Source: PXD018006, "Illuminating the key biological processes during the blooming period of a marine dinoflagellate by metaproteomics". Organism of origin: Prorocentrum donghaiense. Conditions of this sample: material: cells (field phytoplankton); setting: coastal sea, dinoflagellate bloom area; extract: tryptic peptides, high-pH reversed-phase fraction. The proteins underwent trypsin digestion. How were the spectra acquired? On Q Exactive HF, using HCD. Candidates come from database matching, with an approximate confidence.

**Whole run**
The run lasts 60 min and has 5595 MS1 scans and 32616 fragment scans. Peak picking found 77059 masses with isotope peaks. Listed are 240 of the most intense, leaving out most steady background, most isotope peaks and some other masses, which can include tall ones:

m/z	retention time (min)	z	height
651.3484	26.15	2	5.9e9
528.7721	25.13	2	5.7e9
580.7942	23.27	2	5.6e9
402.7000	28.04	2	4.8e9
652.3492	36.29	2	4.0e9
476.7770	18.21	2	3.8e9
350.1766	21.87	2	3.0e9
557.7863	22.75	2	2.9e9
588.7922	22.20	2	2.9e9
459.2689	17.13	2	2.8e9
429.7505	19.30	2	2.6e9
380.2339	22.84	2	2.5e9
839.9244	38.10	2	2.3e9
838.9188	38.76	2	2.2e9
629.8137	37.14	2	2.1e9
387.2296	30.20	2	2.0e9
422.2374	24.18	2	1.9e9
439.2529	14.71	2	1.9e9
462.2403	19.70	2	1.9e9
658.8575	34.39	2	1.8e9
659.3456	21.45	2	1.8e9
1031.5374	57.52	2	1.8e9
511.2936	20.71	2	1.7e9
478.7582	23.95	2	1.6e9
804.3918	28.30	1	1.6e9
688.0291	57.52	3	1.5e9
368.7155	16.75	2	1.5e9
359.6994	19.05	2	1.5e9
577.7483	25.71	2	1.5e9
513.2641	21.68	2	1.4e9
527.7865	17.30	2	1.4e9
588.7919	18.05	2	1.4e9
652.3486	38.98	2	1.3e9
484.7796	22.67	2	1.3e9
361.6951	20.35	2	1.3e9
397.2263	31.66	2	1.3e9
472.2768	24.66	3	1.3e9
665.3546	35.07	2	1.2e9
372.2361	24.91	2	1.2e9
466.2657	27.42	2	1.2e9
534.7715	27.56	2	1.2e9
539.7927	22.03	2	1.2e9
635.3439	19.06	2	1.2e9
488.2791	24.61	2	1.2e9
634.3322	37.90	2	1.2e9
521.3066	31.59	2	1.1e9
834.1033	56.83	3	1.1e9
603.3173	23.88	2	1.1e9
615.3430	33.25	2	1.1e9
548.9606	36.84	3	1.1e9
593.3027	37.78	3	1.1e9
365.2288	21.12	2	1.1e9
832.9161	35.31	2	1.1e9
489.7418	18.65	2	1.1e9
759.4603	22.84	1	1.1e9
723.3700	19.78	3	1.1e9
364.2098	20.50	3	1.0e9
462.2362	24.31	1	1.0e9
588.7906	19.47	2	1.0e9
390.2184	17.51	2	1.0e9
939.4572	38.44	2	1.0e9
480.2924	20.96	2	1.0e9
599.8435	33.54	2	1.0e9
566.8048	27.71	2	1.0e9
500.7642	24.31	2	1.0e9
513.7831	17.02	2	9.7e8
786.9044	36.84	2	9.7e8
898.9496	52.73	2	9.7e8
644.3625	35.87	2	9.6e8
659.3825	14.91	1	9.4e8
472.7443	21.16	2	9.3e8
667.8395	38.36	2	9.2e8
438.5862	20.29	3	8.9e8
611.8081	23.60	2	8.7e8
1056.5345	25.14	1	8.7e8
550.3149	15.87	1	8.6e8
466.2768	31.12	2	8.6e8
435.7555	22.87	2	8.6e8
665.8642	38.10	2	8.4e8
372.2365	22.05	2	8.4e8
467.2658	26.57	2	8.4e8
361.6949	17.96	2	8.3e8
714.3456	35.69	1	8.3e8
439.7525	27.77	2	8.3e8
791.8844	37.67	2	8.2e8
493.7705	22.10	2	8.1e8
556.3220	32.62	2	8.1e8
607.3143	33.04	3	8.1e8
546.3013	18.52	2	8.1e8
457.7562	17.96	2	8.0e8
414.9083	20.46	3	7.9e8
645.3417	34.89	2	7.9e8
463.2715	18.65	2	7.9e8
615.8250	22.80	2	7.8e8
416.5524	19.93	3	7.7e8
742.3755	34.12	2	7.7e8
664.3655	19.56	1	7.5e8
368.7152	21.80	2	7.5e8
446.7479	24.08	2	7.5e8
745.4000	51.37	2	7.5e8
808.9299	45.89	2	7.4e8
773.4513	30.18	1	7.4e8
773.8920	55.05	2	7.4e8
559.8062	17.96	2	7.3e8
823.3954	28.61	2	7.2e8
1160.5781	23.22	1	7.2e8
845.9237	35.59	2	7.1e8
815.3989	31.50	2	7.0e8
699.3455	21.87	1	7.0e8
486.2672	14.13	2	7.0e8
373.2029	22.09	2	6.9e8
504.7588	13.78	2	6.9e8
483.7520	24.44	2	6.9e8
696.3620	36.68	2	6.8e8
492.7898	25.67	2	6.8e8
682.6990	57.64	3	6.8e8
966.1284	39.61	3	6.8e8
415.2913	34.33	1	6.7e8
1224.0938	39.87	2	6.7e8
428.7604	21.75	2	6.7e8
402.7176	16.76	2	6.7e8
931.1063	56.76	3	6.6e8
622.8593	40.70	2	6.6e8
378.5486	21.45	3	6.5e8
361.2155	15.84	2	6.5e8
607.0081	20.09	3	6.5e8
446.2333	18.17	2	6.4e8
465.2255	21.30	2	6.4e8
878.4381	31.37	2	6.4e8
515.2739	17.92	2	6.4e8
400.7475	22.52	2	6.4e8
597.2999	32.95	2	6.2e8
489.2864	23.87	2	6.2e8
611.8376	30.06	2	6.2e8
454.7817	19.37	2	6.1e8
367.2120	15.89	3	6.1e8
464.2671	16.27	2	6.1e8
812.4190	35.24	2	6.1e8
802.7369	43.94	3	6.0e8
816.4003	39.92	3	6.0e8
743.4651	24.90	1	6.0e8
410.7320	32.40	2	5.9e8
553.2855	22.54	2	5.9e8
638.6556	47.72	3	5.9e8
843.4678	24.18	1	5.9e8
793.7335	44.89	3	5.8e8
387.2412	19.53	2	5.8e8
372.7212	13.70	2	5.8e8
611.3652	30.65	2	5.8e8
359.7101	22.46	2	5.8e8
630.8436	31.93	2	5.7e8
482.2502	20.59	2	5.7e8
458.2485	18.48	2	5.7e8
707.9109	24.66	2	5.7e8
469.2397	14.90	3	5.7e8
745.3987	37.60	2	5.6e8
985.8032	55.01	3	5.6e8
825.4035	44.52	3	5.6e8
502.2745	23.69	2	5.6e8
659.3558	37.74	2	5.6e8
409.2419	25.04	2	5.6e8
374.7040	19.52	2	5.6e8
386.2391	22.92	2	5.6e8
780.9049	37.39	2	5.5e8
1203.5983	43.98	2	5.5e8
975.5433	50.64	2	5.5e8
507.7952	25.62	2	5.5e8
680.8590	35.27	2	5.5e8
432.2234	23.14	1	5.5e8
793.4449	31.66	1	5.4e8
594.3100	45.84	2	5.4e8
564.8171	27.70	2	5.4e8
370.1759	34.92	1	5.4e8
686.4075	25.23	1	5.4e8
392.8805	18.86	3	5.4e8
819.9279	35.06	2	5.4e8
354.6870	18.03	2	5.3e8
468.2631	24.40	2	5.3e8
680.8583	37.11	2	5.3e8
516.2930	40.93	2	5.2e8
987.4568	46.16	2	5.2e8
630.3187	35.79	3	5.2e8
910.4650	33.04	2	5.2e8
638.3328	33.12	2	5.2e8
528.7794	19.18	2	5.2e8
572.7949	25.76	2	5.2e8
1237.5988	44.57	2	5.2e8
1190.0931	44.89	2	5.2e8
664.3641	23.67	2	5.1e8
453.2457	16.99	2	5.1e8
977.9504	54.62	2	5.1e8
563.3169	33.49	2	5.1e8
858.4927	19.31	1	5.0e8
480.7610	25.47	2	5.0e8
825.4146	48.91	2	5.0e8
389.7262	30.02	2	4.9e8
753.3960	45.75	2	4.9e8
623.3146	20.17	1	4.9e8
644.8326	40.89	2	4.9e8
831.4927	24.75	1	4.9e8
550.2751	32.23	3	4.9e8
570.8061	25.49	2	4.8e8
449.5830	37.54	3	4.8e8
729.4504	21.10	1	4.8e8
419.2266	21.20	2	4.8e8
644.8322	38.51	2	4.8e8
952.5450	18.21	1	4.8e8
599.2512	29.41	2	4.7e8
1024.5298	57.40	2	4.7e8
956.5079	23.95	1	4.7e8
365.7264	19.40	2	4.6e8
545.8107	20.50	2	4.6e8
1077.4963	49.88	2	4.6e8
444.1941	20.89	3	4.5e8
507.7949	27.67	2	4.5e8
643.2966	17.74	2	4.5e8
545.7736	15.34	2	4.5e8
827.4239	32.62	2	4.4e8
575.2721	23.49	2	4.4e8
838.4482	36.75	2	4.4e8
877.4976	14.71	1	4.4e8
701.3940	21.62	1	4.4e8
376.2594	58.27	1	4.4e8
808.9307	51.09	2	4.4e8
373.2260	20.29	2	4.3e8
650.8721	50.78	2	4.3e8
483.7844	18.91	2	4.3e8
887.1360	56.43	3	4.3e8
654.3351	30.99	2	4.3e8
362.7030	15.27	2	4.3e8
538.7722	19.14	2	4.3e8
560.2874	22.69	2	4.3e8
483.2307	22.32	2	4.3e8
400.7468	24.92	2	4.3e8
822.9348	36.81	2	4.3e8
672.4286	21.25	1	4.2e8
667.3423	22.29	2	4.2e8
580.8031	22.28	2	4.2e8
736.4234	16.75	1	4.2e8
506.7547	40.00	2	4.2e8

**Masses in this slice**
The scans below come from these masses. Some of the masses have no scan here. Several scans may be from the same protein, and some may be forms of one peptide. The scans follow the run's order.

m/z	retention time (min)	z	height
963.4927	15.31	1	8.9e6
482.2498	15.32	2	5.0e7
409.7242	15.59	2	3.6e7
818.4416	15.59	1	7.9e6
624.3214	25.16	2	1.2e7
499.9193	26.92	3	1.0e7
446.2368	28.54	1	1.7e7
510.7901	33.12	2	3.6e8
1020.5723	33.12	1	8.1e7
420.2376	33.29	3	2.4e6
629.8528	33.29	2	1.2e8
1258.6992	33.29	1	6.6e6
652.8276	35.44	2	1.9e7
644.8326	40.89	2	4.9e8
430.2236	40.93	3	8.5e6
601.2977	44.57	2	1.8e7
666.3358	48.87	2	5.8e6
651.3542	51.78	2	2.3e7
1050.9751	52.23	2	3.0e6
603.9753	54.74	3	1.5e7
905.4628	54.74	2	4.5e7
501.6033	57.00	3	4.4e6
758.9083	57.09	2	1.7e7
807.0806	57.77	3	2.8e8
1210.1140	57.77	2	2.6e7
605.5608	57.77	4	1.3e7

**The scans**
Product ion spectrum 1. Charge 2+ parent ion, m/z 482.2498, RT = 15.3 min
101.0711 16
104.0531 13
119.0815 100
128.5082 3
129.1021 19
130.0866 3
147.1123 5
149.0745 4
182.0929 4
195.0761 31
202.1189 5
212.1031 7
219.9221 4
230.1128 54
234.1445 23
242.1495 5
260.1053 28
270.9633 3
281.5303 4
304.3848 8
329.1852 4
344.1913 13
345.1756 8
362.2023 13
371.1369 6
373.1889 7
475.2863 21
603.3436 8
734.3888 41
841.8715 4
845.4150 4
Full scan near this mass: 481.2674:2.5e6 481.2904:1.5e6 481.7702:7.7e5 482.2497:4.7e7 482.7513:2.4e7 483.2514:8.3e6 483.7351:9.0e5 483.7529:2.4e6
Proposed peptides:
1. TQMQLQSK - 0.99
From: Uncharacterized protein (PCOR1329_LOCUS54067, A0ABN9V2P2, Prorocentrum cordatum)
Peak labels: 101.07 is Imm-Q | 104.05 is Imm-M | 129.10 is y_1-H2O+ | 130.09 is y_1-NH3+ | 147.11 is y_1+ | 202.12 is a_2+ | 212.10 is b_2-H2O+ | 230.11 is b_2+ | 234.14 is y_2+ | 242.15 is internal-QL | 260.11 is internal-QM | 344.19 is y_3-H2O+ | 345.18 is y_3-NH3+ | 362.20 is y_3+ | 373.19 is internal-MQL | 475.29 is y_4+ | 603.34 is y_5+ | 734.39 is y_6+ | 845.42 is y_7-NH3+

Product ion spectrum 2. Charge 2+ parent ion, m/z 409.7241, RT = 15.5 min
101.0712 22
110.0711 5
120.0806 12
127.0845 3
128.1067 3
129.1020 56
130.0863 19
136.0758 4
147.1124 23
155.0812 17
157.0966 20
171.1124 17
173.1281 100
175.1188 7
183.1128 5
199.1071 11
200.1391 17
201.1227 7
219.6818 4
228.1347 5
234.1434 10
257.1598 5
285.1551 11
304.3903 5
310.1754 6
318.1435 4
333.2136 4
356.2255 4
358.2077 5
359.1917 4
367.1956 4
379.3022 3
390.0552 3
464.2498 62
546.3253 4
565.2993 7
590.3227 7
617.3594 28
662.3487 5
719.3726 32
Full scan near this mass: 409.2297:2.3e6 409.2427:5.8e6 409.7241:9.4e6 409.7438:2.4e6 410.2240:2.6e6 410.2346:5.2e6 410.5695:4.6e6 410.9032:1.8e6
Proposed peptides:
1. VGPTPGYK - 0.99
From: Glutamate-1-semialdehyde 2,1-aminomutase (PCOR1329_LOCUS57380, A0ABN9VEP5, Prorocentrum cordatum)
Peak labels: 129.10 is a_2+ | 130.09 is y_1-NH3+ | 136.08 is Imm-Y | 147.11 is y_1+ | 155.08 is internal-GP | 157.10 is b_2+ | 171.11 is internal-PT-CO | 199.11 is internal-PT | 310.18 is y_2+ | 318.14 is internal-PGY | 367.20 is y_3+ | 464.25 is y_4+ | 565.30 is y_5+ | 662.35 is y_6+ | 719.37 is y_7+

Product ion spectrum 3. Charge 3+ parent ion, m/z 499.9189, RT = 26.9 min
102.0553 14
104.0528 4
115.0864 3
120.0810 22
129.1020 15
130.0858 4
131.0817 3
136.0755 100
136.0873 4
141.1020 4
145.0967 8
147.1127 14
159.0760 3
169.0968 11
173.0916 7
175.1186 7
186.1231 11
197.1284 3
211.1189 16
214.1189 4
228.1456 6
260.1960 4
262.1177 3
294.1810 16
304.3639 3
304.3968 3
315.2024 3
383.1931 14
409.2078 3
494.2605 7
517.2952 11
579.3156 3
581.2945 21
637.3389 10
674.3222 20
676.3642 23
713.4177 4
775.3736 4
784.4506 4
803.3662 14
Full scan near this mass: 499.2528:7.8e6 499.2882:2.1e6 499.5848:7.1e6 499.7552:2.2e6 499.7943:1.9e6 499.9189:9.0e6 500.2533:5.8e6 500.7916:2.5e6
Proposed peptides:
1. ARPFSDELSSM[Oxidation]IK picked at isotope +1 - 0.99
From: F-ATPase gamma subunit (PCOR1329_LOCUS25921, A0ABN9S2D6, Prorocentrum cordatum)
Peak labels: 102.06 is Imm-E | 104.05 is Imm-M | 120.08 is Imm-F | 129.10 is y_1-H2O+ | 130.09 is y_1-NH3+ | 147.11 is y_1+ | 211.12 is b_2-NH3+ | 228.15 is b_2+ | 260.20 is y_2+ | 494.26 is y_4+ | 517.30 is y_5-CH4SO+ | 581.29 is y_5+ | 674.32 is b_6+ | 676.36 is y_6-H2O+ | 775.37 is a_7+ | 803.37 is b_7+

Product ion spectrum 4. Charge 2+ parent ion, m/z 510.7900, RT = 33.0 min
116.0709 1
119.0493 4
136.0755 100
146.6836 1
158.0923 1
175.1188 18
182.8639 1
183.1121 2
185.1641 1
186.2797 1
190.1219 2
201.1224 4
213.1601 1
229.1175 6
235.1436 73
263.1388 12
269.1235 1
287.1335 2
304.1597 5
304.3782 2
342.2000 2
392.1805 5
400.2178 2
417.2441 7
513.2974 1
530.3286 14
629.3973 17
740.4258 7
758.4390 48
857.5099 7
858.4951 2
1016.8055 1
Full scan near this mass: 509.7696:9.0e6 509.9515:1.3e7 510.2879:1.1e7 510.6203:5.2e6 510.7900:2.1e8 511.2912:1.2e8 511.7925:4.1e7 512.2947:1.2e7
Proposed peptides:
1. YVEVLLER - 0.99
From: Caffeoyl-CoA O-methyltransferase (PCOR1329_LOCUS10927, A0ABN9QDI3, Prorocentrum cordatum)
Peak labels: 136.08 is Imm-Y | 158.09 is y_1-NH3+ | 175.12 is y_1+ | 185.16 is internal-VL-CO | 201.12 is internal-VE-CO | 213.16 is internal-VL | 229.12 is internal-VE | 235.14 is a_2+ | 263.14 is b_2+ | 287.13 is y_2-NH3+ | 304.16 is y_2+ | 342.20 is internal-EVL | 392.18 is b_3+ | 400.22 is y_3-NH3+ | 417.24 is y_3+ | 513.30 is y_4-NH3+ | 530.33 is y_4+ | 629.40 is y_5+ | 740.43 is y_6-H2O+ | 758.44 is y_6+ | 857.51 is y_7+

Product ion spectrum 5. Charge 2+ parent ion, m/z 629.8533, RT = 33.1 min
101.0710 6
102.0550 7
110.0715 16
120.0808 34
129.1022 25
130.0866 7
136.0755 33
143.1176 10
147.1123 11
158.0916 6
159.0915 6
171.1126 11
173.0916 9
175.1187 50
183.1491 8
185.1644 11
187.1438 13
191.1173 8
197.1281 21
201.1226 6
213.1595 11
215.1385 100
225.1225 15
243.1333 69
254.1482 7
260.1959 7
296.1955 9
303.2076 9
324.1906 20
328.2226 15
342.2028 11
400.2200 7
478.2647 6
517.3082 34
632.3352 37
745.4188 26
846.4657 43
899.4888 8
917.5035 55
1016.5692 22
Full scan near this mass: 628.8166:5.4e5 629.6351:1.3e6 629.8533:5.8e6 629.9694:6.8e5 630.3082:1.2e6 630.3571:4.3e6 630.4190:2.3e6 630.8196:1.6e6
Proposed peptides:
1. ELVATIDTLQR - 0.99
From: Uncharacterized protein (PCOR1329_LOCUS85558, A0ABN9YHM8, Prorocentrum cordatum)
Peak labels: 101.07 is Imm-Q | 102.06 is a_1+ | 143.12 is internal-VA-CO | 158.09 is y_1-NH3+ | 171.11 is internal-VA | 173.09 is internal-AT | 175.12 is y_1+ | 185.16 is internal-LV-CO | 213.16 is internal-LV | 215.14 is a_2+ | 225.12 is b_2-H2O+ | 243.13 is b_2+ | 324.19 is b_3-H2O+ | 342.20 is b_3+ | 517.31 is y_4+ | 632.34 is y_5+ | 745.42 is y_6+ | 846.47 is y_7+ | 899.49 is y_8-H2O+ | 917.50 is y_8+ | 1016.57 is y_9+

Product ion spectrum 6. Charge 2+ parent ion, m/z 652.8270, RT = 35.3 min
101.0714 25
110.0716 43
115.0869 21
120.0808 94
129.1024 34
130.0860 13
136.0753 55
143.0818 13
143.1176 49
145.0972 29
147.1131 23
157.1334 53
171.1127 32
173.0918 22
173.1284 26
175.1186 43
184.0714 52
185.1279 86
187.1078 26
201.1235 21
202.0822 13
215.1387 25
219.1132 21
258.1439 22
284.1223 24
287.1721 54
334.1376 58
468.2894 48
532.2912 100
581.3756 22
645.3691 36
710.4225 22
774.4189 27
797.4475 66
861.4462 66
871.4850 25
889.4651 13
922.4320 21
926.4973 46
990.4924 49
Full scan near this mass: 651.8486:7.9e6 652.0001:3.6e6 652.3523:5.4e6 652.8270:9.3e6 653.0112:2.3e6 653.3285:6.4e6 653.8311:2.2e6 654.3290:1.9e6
Proposed peptides:
1. GSGLESELPM[Oxidation]LR - 0.99
From: F-ATPase gamma subunit (PCOR1329_LOCUS25921, A0ABN9S2D6, Prorocentrum cordatum)
Peak labels: 175.12 is y_1+ | 184.07 is b_3-H2O+ | 202.08 is b_3+ | 258.14 is internal-SGL | 468.29 is y_4-CH4SO+ | 532.29 is y_4+ | 581.38 is y_5-CH4SO+ | 645.37 is y_5+ | 710.42 is y_6-CH4SO+ | 774.42 is y_6+ | 797.45 is y_7-CH4SO+ | 861.45 is y_7+ | 926.50 is y_8-CH4SO+ | 990.49 is y_8+

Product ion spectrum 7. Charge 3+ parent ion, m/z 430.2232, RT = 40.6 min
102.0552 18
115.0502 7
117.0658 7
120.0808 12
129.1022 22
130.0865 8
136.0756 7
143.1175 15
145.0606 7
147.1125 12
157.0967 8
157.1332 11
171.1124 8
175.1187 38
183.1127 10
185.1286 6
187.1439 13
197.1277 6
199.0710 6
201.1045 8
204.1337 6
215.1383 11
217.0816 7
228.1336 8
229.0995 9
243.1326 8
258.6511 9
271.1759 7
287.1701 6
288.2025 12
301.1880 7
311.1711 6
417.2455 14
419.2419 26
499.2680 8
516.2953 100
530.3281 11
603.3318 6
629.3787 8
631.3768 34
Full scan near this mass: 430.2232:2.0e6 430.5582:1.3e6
Compared with scan 6, this peptide measures about 15.99 Da lighter. The peaks in common include that scan's y_1+. Shifted by that mass: scan 6's y_4+ to 516.30, y_5+ to 629.38.
Proposed peptides:
1. GSGLESELPMLR - 0.99
From: F-ATPase gamma subunit (PCOR1329_LOCUS25921, A0ABN9S2D6, Prorocentrum cordatum)
Peak labels: 102.06 is Imm-E | 117.07 is a_2+ | 143.12 is internal-GL-CO | 145.06 is b_2+ | 171.11 is internal-GL | 175.12 is y_1+ | 199.07 is internal-ES-H2O | 201.10 is internal-PM-CO | 215.14 is internal-LE-CO | 217.08 is internal-ES | 229.10 is internal-PM | 243.13 is internal-LE | 258.65 is y_4++ | 271.18 is y_2-NH3+ | 288.20 is y_2+ | 419.24 is y_3+ | 499.27 is y_4-NH3+ | 516.30 is y_4+ | 629.38 is y_5+

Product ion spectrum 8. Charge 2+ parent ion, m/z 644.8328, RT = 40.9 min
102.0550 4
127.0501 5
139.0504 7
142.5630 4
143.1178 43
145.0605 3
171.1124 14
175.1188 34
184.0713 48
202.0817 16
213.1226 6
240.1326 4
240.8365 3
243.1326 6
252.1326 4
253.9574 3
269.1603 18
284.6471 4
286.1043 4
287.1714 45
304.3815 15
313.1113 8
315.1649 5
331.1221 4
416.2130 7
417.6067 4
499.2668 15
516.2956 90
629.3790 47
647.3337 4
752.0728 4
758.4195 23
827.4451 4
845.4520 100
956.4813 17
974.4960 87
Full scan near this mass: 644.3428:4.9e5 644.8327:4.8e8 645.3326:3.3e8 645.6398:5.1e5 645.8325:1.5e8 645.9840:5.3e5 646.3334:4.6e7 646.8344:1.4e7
The same neutral mass as scan 7, at another charge and at about the same time. The peaks in common include scan 7's b_2+, y_1+, y_4+ and y_5+.
Proposed peptides:
1. GSGLESELPMLR - 0.99
From: F-ATPase gamma subunit (PCOR1329_LOCUS25921, A0ABN9S2D6, Prorocentrum cordatum)
Peak labels: 102.06 is Imm-E | 127.05 is b_2-H2O+ | 143.12 is internal-GL-CO | 145.06 is b_2+ | 171.11 is internal-GL | 175.12 is y_1+ | 184.07 is b_3-H2O+ | 202.08 is b_3+ | 243.13 is internal-LE | 287.17 is a_4+ | 315.16 is b_4+ | 499.27 is y_4-NH3+ | 516.30 is y_4+ | 629.38 is y_5+ | 758.42 is y_6+ | 827.45 is y_7-H2O+ | 845.45 is y_7+ | 956.48 is y_8-H2O+ | 974.50 is y_8+

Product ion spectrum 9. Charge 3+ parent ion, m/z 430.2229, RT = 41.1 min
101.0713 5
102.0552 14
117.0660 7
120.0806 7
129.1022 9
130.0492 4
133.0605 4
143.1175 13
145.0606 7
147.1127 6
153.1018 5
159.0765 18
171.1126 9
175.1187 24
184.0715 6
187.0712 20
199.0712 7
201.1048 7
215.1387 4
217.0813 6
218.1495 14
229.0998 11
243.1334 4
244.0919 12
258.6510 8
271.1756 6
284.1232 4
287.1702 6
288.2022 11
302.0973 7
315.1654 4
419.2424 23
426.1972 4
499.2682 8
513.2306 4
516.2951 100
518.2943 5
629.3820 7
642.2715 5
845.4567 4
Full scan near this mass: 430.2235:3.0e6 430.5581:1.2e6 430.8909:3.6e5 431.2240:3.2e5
Same precursor as scan 7. Recurring here: that scan's b_2+, y_1+, y_2+, y_3+, y_4+, y_4++ and y_5+.
Proposed peptides:
1. GSGLESELPMLR - 0.99
From: F-ATPase gamma subunit (PCOR1329_LOCUS25921, A0ABN9S2D6, Prorocentrum cordatum)
Peak labels: 102.06 is Imm-E | 117.07 is a_2+ | 143.12 is internal-GL-CO | 145.06 is b_2+ | 171.11 is internal-GL | 175.12 is y_1+ | 184.07 is b_3-H2O+ | 199.07 is internal-ES-H2O | 201.10 is internal-PM-CO | 215.14 is internal-LE-CO | 217.08 is internal-ES | 229.10 is internal-PM | 243.13 is internal-LE | 258.65 is y_4++ | 271.18 is y_2-NH3+ | 287.17 is a_4+ | 288.20 is y_2+ | 315.17 is b_4+ | 419.24 is y_3+ | 426.20 is b_5-H2O+ | 499.27 is y_4-NH3+ | 513.23 is b_6-H2O+ | 516.30 is y_4+ | 629.38 is y_5+ | 642.27 is b_7-H2O+ | 845.46 is y_7+

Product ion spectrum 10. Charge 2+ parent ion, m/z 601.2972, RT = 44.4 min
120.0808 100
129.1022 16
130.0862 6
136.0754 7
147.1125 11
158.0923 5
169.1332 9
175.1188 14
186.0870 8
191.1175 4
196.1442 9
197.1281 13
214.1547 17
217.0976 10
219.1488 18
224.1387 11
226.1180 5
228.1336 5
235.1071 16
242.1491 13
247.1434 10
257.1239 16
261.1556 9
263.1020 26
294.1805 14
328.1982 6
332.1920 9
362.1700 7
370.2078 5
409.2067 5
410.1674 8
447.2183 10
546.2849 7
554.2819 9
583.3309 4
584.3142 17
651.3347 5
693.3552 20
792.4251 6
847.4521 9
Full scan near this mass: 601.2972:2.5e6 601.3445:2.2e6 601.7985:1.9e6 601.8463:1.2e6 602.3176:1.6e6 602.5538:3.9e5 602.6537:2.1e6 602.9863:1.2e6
Proposed peptides:
1. FDFVFVDANK - 0.99
From: Caffeoyl-CoA O-methyltransferase (PCOR1329_LOCUS10927, A0ABN9QDI3, Prorocentrum cordatum)
Peak labels: 120.08 is Imm-F | 129.10 is y_1-H2O+ | 130.09 is y_1-NH3+ | 147.11 is y_1+ | 158.09 is internal-AN-CO | 186.09 is internal-AN | 219.15 is internal-FV-CO | 235.11 is a_2+ | 247.14 is internal-FV | 261.16 is y_2+ | 263.10 is b_2+ | 332.19 is y_3+ | 362.17 is internal-DFV | 410.17 is b_3+ | 447.22 is y_4+ | 546.28 is y_5+ | 693.36 is y_6+ | 792.43 is y_7+

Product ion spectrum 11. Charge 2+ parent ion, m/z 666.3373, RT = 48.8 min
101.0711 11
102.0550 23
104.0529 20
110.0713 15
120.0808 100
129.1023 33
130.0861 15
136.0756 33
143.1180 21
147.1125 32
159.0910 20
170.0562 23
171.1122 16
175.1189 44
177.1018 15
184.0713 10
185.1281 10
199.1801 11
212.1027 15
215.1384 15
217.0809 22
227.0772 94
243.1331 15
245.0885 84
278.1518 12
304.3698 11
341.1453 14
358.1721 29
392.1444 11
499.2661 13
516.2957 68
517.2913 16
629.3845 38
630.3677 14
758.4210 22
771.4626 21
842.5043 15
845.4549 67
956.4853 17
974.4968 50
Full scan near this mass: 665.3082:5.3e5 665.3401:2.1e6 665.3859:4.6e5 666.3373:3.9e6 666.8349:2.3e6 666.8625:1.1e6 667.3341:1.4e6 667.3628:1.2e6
Compared with scan 8, the neutral mass is about 43.01 Da heavier. The peaks in common include scan 8's y_1+, y_4+, y_5+, y_6+, y_7+ and y_8+. Moved by the same mass: scan 8's b_3+ to 245.09, b_4+ to 358.17.
Proposed peptides:
1. [Carbamyl]-GSGLESELPMLR - 0.85
From: F-ATPase gamma subunit (PCOR1329_LOCUS25921, A0ABN9S2D6, Prorocentrum cordatum)
Peak labels: 102.06 is Imm-E | 104.05 is Imm-M | 143.12 is internal-GL-CO | 170.06 is b_2-H2O+ | 171.11 is internal-GL | 175.12 is y_1+ | 215.14 is internal-LE-CO | 217.08 is internal-ES | 227.08 is b_3-H2O+ | 243.13 is internal-LE | 245.09 is b_3+ | 358.17 is b_4+ | 499.27 is y_4-NH3+ | 516.30 is y_4+ | 629.38 is y_5+ | 758.42 is y_6+ | 845.45 is y_7+ | 956.49 is y_8-H2O+ | 974.50 is y_8+

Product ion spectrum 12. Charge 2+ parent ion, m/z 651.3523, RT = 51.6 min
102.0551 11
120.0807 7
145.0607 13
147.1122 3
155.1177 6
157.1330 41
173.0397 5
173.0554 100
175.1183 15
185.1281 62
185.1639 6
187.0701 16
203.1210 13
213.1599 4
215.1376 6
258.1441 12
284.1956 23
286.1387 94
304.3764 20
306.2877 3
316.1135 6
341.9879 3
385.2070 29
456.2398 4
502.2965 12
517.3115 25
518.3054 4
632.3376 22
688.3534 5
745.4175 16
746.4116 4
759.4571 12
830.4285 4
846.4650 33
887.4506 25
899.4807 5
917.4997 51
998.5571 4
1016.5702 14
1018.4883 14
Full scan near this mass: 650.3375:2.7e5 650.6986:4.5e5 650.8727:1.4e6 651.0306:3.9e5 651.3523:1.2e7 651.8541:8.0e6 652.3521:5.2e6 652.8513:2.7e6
Against scan 5, this peptide measures about 43.00 Da heavier. Shared peaks include that scan's y_1+, y_4+, y_5+, y_6+, y_7+, y_8+ and y_9+. Moved by the same mass: scan 5's b_2+ to 286.14, b_3+ to 385.21.
Proposed peptides:
1. [Carbamyl]-ELVATIDTLQR - 0.90
From: Uncharacterized protein (PCOR1329_LOCUS85558, A0ABN9YHM8, Prorocentrum cordatum)
Peak labels: 102.06 is Imm-E | 145.06 is a_1+ | 173.06 is b_1+ | 175.12 is y_1+ | 185.16 is internal-LV-CO | 213.16 is internal-LV | 215.14 is internal-TI | 258.14 is a_2+ | 284.20 is internal-LVA | 286.14 is b_2+ | 385.21 is b_3+ | 456.24 is b_4+ | 517.31 is y_4+ | 632.34 is y_5+ | 745.42 is y_6+ | 846.47 is y_7+ | 917.50 is y_8+ | 998.56 is y_9-H2O+ | 1016.57 is y_9+

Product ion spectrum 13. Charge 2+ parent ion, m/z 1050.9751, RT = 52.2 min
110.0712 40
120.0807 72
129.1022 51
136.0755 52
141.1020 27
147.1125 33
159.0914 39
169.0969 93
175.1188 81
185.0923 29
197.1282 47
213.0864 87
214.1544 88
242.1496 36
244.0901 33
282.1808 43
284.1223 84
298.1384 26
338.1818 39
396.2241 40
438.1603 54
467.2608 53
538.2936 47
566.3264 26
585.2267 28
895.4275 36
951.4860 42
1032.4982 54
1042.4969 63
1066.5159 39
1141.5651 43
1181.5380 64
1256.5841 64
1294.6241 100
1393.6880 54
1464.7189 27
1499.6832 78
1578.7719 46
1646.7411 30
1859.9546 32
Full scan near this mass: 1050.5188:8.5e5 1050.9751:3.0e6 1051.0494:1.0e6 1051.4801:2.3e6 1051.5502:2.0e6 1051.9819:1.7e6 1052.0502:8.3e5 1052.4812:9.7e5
Proposed peptides:
1. GNPDAFGWDVFNQDSLYR - 0.99
From: Pre-mRNA-splicing factor SYF2 (PCOR1329_LOCUS78423, A0ABN9XNV3, Prorocentrum cordatum)
Peak labels: 120.08 is Imm-F | 136.08 is Imm-Y | 159.09 is Imm-W | 175.12 is y_1+ | 284.12 is internal-PDA | 338.18 is y_2+ | 438.16 is b_5-NH3+ | 538.29 is y_4+ | 585.23 is b_6-NH3+ | 895.43 is y_7+ | 1042.50 is y_8+ | 1141.57 is y_9+ | 1256.58 is y_10+ | 1499.68 is y_12+ | 1646.74 is y_13+

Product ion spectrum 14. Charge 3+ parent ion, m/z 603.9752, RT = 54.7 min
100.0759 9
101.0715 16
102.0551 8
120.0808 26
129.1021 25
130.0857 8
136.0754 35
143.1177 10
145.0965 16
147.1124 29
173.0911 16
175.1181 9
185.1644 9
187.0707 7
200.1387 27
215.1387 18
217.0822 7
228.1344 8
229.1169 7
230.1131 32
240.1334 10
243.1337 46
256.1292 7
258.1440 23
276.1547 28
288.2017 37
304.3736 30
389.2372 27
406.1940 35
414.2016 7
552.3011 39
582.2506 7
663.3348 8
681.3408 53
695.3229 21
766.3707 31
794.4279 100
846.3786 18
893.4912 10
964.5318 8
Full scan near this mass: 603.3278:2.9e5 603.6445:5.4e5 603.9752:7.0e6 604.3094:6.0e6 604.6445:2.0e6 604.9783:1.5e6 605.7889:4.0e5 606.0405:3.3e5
Proposed peptides:
1. ATTQSELDAVLEYLEK - 0.99
From: Uncharacterized protein (PCOR1329_LOCUS85558, A0ABN9YHM8, Prorocentrum cordatum)
Peak labels: 101.07 is Imm-Q | 102.06 is Imm-E | 129.10 is y_1-H2O+ | 130.09 is y_1-NH3+ | 136.08 is Imm-Y | 145.10 is a_2+ | 147.11 is y_1+ | 173.09 is b_2+ | 187.07 is internal-DA | 215.14 is internal-EL-CO | 217.08 is internal-SE | 229.12 is internal-LD | 230.11 is internal-TQ | 243.13 is internal-EL | 256.13 is b_3-H2O+ | 258.14 is y_2-H2O+ | 276.15 is y_2+ | 389.24 is y_3+ | 406.19 is internal-LEY | 552.30 is y_4+ | 663.33 is y_5-H2O+ | 681.34 is y_5+ | 794.43 is y_6+ | 846.38 is b_8+ | 893.49 is y_7+ | 964.53 is y_8+

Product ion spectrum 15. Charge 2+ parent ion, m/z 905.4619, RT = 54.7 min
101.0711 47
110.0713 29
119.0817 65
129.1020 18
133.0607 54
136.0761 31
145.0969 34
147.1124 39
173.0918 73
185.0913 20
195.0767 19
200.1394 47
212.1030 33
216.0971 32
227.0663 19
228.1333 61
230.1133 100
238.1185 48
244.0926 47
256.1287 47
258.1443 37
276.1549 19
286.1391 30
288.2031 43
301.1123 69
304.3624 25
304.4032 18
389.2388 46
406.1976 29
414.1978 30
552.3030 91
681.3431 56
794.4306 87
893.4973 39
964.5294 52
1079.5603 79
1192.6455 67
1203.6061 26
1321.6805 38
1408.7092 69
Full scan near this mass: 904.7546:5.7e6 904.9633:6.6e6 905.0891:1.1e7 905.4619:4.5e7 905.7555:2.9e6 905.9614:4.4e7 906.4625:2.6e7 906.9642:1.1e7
The same neutral mass as scan 14, in a different charge state and at about the same time. Recurring here: that scan's y_1+, y_2+, y_3+, y_4+, y_5+, y_6+, y_7+ and y_8+.
Proposed peptides:
1. ATTQSELDAVLEYLEK - 0.99
From: Uncharacterized protein (PCOR1329_LOCUS85558, A0ABN9YHM8, Prorocentrum cordatum)
Peak labels: 101.07 is Imm-Q | 129.10 is y_1-H2O+ | 136.08 is Imm-Y | 145.10 is a_2+ | 147.11 is y_1+ | 173.09 is b_2+ | 212.10 is internal-TQ-H2O | 216.10 is internal-QS | 230.11 is internal-TQ | 256.13 is b_3-H2O+ | 258.14 is y_2-H2O+ | 276.15 is y_2+ | 286.14 is internal-DAV | 389.24 is y_3+ | 406.20 is internal-LEY | 552.30 is y_4+ | 681.34 is y_5+ | 794.43 is y_6+ | 893.50 is y_7+ | 964.53 is y_8+ | 1079.56 is y_9+ | 1192.65 is y_10+ | 1321.68 is y_11+ | 1408.71 is y_12+

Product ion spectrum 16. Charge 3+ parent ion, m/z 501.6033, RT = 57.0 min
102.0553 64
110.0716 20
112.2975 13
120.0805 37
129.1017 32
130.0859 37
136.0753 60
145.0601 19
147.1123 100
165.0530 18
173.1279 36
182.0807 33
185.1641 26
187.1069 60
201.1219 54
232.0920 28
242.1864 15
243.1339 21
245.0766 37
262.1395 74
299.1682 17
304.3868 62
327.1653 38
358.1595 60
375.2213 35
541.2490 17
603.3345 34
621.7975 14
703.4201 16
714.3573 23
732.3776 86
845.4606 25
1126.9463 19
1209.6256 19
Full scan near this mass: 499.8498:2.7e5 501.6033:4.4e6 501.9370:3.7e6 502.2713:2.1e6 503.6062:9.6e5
Proposed peptides:
1. SGSIVDVLEDLLDK - 0.99
From: Uncharacterized protein (PCOR1329_LOCUS85558, A0ABN9YHM8, Prorocentrum cordatum)
Peak labels: 102.06 is Imm-E | 129.10 is y_1-H2O+ | 130.09 is y_1-NH3+ | 145.06 is b_2+ | 147.11 is y_1+ | 232.09 is b_3+ | 262.14 is y_2+ | 327.17 is b_4-H2O+ | 358.16 is internal-LED | 375.22 is y_3+ | 603.33 is y_5+ | 714.36 is y_6-H2O+ | 732.38 is y_6+ | 845.46 is y_7+

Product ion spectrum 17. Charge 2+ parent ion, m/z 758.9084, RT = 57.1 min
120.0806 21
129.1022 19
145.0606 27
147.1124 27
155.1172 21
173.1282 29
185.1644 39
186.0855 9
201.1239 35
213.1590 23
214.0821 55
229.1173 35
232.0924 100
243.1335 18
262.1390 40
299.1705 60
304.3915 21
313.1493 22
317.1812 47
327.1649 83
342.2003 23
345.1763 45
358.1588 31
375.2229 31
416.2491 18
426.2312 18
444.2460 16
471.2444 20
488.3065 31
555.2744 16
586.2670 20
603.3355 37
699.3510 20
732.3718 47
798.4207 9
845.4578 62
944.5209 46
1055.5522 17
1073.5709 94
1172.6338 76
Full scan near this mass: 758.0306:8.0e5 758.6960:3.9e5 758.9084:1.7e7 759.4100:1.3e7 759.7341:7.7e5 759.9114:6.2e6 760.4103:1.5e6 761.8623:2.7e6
Proposed peptides: no confident match

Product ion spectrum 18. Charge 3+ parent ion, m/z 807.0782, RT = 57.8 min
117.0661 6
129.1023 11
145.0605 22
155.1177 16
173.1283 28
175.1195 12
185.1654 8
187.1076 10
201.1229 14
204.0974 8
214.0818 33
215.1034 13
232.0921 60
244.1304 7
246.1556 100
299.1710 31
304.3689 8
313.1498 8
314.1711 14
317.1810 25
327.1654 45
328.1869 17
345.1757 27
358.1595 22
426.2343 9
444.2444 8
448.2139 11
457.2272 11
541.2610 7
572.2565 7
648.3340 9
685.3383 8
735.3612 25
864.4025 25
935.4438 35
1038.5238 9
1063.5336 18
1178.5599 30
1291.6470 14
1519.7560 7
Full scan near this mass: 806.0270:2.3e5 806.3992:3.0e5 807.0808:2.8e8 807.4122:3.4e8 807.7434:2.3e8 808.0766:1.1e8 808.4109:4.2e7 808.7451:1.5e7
Relative to scan 16, the neutral mass is about 916.42 Da heavier. Shared peaks include that scan's b_2+ and b_3+. Shifted by that mass: scan 16's y_1+ to 1063.53 (y_10+ here), y_2+ to 1178.56 (y_11+ here), y_3+ to 1291.65 (y_12+ here), y_5+ to 1519.76 (y_14+ here).
Proposed peptides:
1. SGSIVDVLEDLLDKAQ[Deamidated]SSLSDAR - 0.99
From: Uncharacterized protein (PCOR1329_LOCUS85558, A0ABN9YHM8, Prorocentrum cordatum)
Peak labels: 117.07 is a_2+ | 145.06 is b_2+ | 173.13 is internal-SI-CO | 175.12 is y_1+ | 187.11 is internal-VD-CO | 201.12 is internal-SI | 204.10 is a_3+ | 214.08 is b_3-H2O+ | 215.10 is internal-VD | 232.09 is b_3+ | 244.13 is internal-DK | 246.16 is y_2+ | 314.17 is internal-VDV | 317.18 is a_4+ | 327.17 is b_4-H2O+ | 328.19 is internal-IVD | 345.18 is b_4+ | 358.16 is internal-LED | 426.23 is b_5-H2O+ | 444.24 is b_5+ | 448.21 is y_4+ | 457.23 is internal-DVLE | 541.26 is b_6-H2O+ | 648.33 is y_6+ | 735.36 is y_7+ | 864.40 is y_8+ | 935.44 is y_9+ | 1063.53 is y_10+ | 1178.56 is y_11+ | 1291.65 is y_12+ | 1519.76 is y_14+

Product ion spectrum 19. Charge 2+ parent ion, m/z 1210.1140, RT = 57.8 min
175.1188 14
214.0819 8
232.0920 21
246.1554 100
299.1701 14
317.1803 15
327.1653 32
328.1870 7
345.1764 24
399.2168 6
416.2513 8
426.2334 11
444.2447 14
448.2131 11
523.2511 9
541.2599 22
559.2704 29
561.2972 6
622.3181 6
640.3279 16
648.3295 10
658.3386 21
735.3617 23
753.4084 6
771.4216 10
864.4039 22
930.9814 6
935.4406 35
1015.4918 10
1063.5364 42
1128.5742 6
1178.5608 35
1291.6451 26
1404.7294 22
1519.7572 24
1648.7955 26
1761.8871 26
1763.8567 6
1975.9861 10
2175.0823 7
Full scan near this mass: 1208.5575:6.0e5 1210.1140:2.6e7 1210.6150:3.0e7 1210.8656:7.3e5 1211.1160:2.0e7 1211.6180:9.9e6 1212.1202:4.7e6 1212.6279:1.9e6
Same neutral mass as scan 18, in a different charge state and at about the same time. Shared peaks include scan 18's y_6+, y_7+, y_8+, y_9+, y_10+, y_11+, y_12+ and y_14+.
Proposed peptides:
1. SGSIVDVLEDLLDKAQ[Deamidated]SSLSDAR - 0.99
From: Uncharacterized protein (PCOR1329_LOCUS85558, A0ABN9YHM8, Prorocentrum cordatum)
Peak labels: 175.12 is y_1+ | 214.08 is b_3-H2O+ | 232.09 is b_3+ | 246.16 is y_2+ | 317.18 is a_4+ | 327.17 is b_4-H2O+ | 328.19 is internal-IVD | 345.18 is b_4+ | 416.25 is a_5+ | 426.23 is b_5-H2O+ | 444.24 is b_5+ | 448.21 is y_4+ | 541.26 is b_6-H2O+ | 559.27 is b_6+ | 561.30 is y_5+ | 640.33 is b_7-H2O+ | 648.33 is y_6+ | 658.34 is b_7+ | 735.36 is y_7+ | 753.41 is b_8-H2O+ | 771.42 is b_8+ | 864.40 is y_8+ | 930.98 is y_17++ | 935.44 is y_9+ | 1015.49 is b_10+ | 1063.54 is y_10+ | 1128.57 is b_11+ | 1178.56 is y_11+ | 1291.65 is y_12+ | 1404.73 is y_13+ | 1519.76 is y_14+ | 1648.80 is y_15+ | 1761.89 is y_16+ | 1975.99 is y_18+

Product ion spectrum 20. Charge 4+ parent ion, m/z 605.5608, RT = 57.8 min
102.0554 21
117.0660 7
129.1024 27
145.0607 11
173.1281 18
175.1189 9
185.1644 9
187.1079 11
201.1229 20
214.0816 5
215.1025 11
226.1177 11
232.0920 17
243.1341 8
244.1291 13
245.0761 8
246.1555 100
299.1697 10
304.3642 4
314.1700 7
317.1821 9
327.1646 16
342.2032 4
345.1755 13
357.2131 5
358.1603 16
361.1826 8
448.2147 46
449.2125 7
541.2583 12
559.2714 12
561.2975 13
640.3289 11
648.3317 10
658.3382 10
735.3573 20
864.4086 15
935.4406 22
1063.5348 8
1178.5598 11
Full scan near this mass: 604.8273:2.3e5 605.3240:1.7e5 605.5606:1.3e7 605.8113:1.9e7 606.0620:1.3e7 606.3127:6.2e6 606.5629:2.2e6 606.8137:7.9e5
The same neutral mass as scan 19, at another charge and at about the same time. Recurring here: scan 19's y_4+, y_5+, y_6+, y_7+, y_8+, y_9+, y_10+ and y_11+.
Proposed peptides:
1. SGSIVDVLEDLLDKAQ[Deamidated]SSLSDAR - 0.99
From: Uncharacterized protein (PCOR1329_LOCUS85558, A0ABN9YHM8, Prorocentrum cordatum)
Peak labels: 102.06 is Imm-E | 117.07 is a_2+ | 145.06 is b_2+ | 173.13 is internal-SI-CO | 175.12 is y_1+ | 187.11 is internal-VD-CO | 201.12 is internal-SI | 214.08 is b_3-H2O+ | 215.10 is internal-VD | 232.09 is b_3+ | 243.13 is internal-LE | 244.13 is internal-DK | 245.08 is internal-ED | 246.16 is y_2+ | 314.17 is internal-VDV | 317.18 is a_4+ | 327.16 is b_4-H2O+ | 342.20 is internal-VLE | 345.18 is b_4+ | 357.21 is internal-LDK | 358.16 is internal-LED | 361.18 is y_3+ | 448.21 is y_4+ | 541.26 is b_6-H2O+ | 559.27 is b_6+ | 561.30 is y_5+ | 640.33 is b_7-H2O+ | 648.33 is y_6+ | 658.34 is b_7+ | 735.36 is y_7+ | 864.41 is y_8+ | 935.44 is y_9+ | 1063.53 is y_10+ | 1178.56 is y_11+

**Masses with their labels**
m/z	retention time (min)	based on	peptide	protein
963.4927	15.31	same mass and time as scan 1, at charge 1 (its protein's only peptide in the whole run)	TQMQLQSK	Uncharacterized protein (A0ABN9V2P2) (rests on one peptide)
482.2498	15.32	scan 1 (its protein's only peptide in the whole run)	TQMQLQSK	Uncharacterized protein (A0ABN9V2P2) (rests on one peptide)
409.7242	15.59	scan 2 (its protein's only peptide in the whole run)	VGPTPGYK	Glutamate-1-semialdehyde 2,1-aminomutase (A0ABN9VEP5) (rests on one peptide)
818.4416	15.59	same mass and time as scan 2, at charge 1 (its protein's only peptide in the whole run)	VGPTPGYK	Glutamate-1-semialdehyde 2,1-aminomutase (A0ABN9VEP5) (rests on one peptide)
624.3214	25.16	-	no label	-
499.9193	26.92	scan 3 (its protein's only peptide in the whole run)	ARPFSDELSSM[Oxidation]IK picked at isotope +1	F-ATPase gamma subunit (A0ABN9S2D6) (rests on one peptide)
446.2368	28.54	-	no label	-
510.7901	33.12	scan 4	YVEVLLER	Caffeoyl-CoA O-methyltransferase (A0ABN9QDI3)
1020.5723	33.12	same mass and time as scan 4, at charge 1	YVEVLLER	Caffeoyl-CoA O-methyltransferase (A0ABN9QDI3)
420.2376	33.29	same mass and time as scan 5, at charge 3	ELVATIDTLQR	Uncharacterized protein (A0ABN9YHM8)
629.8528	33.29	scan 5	ELVATIDTLQR	Uncharacterized protein (A0ABN9YHM8)
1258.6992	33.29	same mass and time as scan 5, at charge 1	ELVATIDTLQR	Uncharacterized protein (A0ABN9YHM8)
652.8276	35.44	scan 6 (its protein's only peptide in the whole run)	GSGLESELPM[Oxidation]LR	F-ATPase gamma subunit (A0ABN9S2D6) (rests on one peptide)
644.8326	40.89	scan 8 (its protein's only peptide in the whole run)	GSGLESELPMLR	F-ATPase gamma subunit (A0ABN9S2D6) (rests on one peptide)
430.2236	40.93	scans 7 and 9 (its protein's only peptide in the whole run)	GSGLESELPMLR	F-ATPase gamma subunit (A0ABN9S2D6) (rests on one peptide)
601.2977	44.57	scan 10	FDFVFVDANK	Caffeoyl-CoA O-methyltransferase (A0ABN9QDI3)
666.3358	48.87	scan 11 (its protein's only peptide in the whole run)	[Carbamyl]-GSGLESELPMLR	F-ATPase gamma subunit (A0ABN9S2D6) (rests on one peptide)
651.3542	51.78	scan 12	[Carbamyl]-ELVATIDTLQR	Uncharacterized protein (A0ABN9YHM8)
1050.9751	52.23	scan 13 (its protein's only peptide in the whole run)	GNPDAFGWDVFNQDSLYR	Pre-mRNA-splicing factor SYF2 (A0ABN9XNV3) (rests on one peptide)
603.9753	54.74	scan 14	ATTQSELDAVLEYLEK	Uncharacterized protein (A0ABN9YHM8)
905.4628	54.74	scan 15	ATTQSELDAVLEYLEK	Uncharacterized protein (A0ABN9YHM8)
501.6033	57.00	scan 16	SGSIVDVLEDLLDK	Uncharacterized protein (A0ABN9YHM8)
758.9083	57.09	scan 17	no label	-
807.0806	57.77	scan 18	SGSIVDVLEDLLDKAQ[Deamidated]SSLSDAR	Uncharacterized protein (A0ABN9YHM8)
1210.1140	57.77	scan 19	SGSIVDVLEDLLDKAQ[Deamidated]SSLSDAR	Uncharacterized protein (A0ABN9YHM8)
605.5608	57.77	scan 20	SGSIVDVLEDLLDKAQ[Deamidated]SSLSDAR	Uncharacterized protein (A0ABN9YHM8)

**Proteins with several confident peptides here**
- Scans 3, 6, 7, 8, 9 and 11: 2 peptides of F-ATPase gamma subunit (PCOR1329_LOCUS25921, A0ABN9S2D6, Prorocentrum cordatum). These scans cover residues 179-191 and 199-210 of its 514 residues.
- Scans 4 and 10: 2 peptides of Caffeoyl-CoA O-methyltransferase (PCOR1329_LOCUS10927, A0ABN9QDI3, Prorocentrum cordatum). These scans cover residues 244-253 and 259-266 of its 335 residues.
- Scans 5, 12, 14, 15, 16, 18, 19 and 20: 4 peptides of Uncharacterized protein (PCOR1329_LOCUS85558, A0ABN9YHM8, Prorocentrum cordatum). These scans cover residues 128-138, 212-234 and 611-626 of its 660 residues.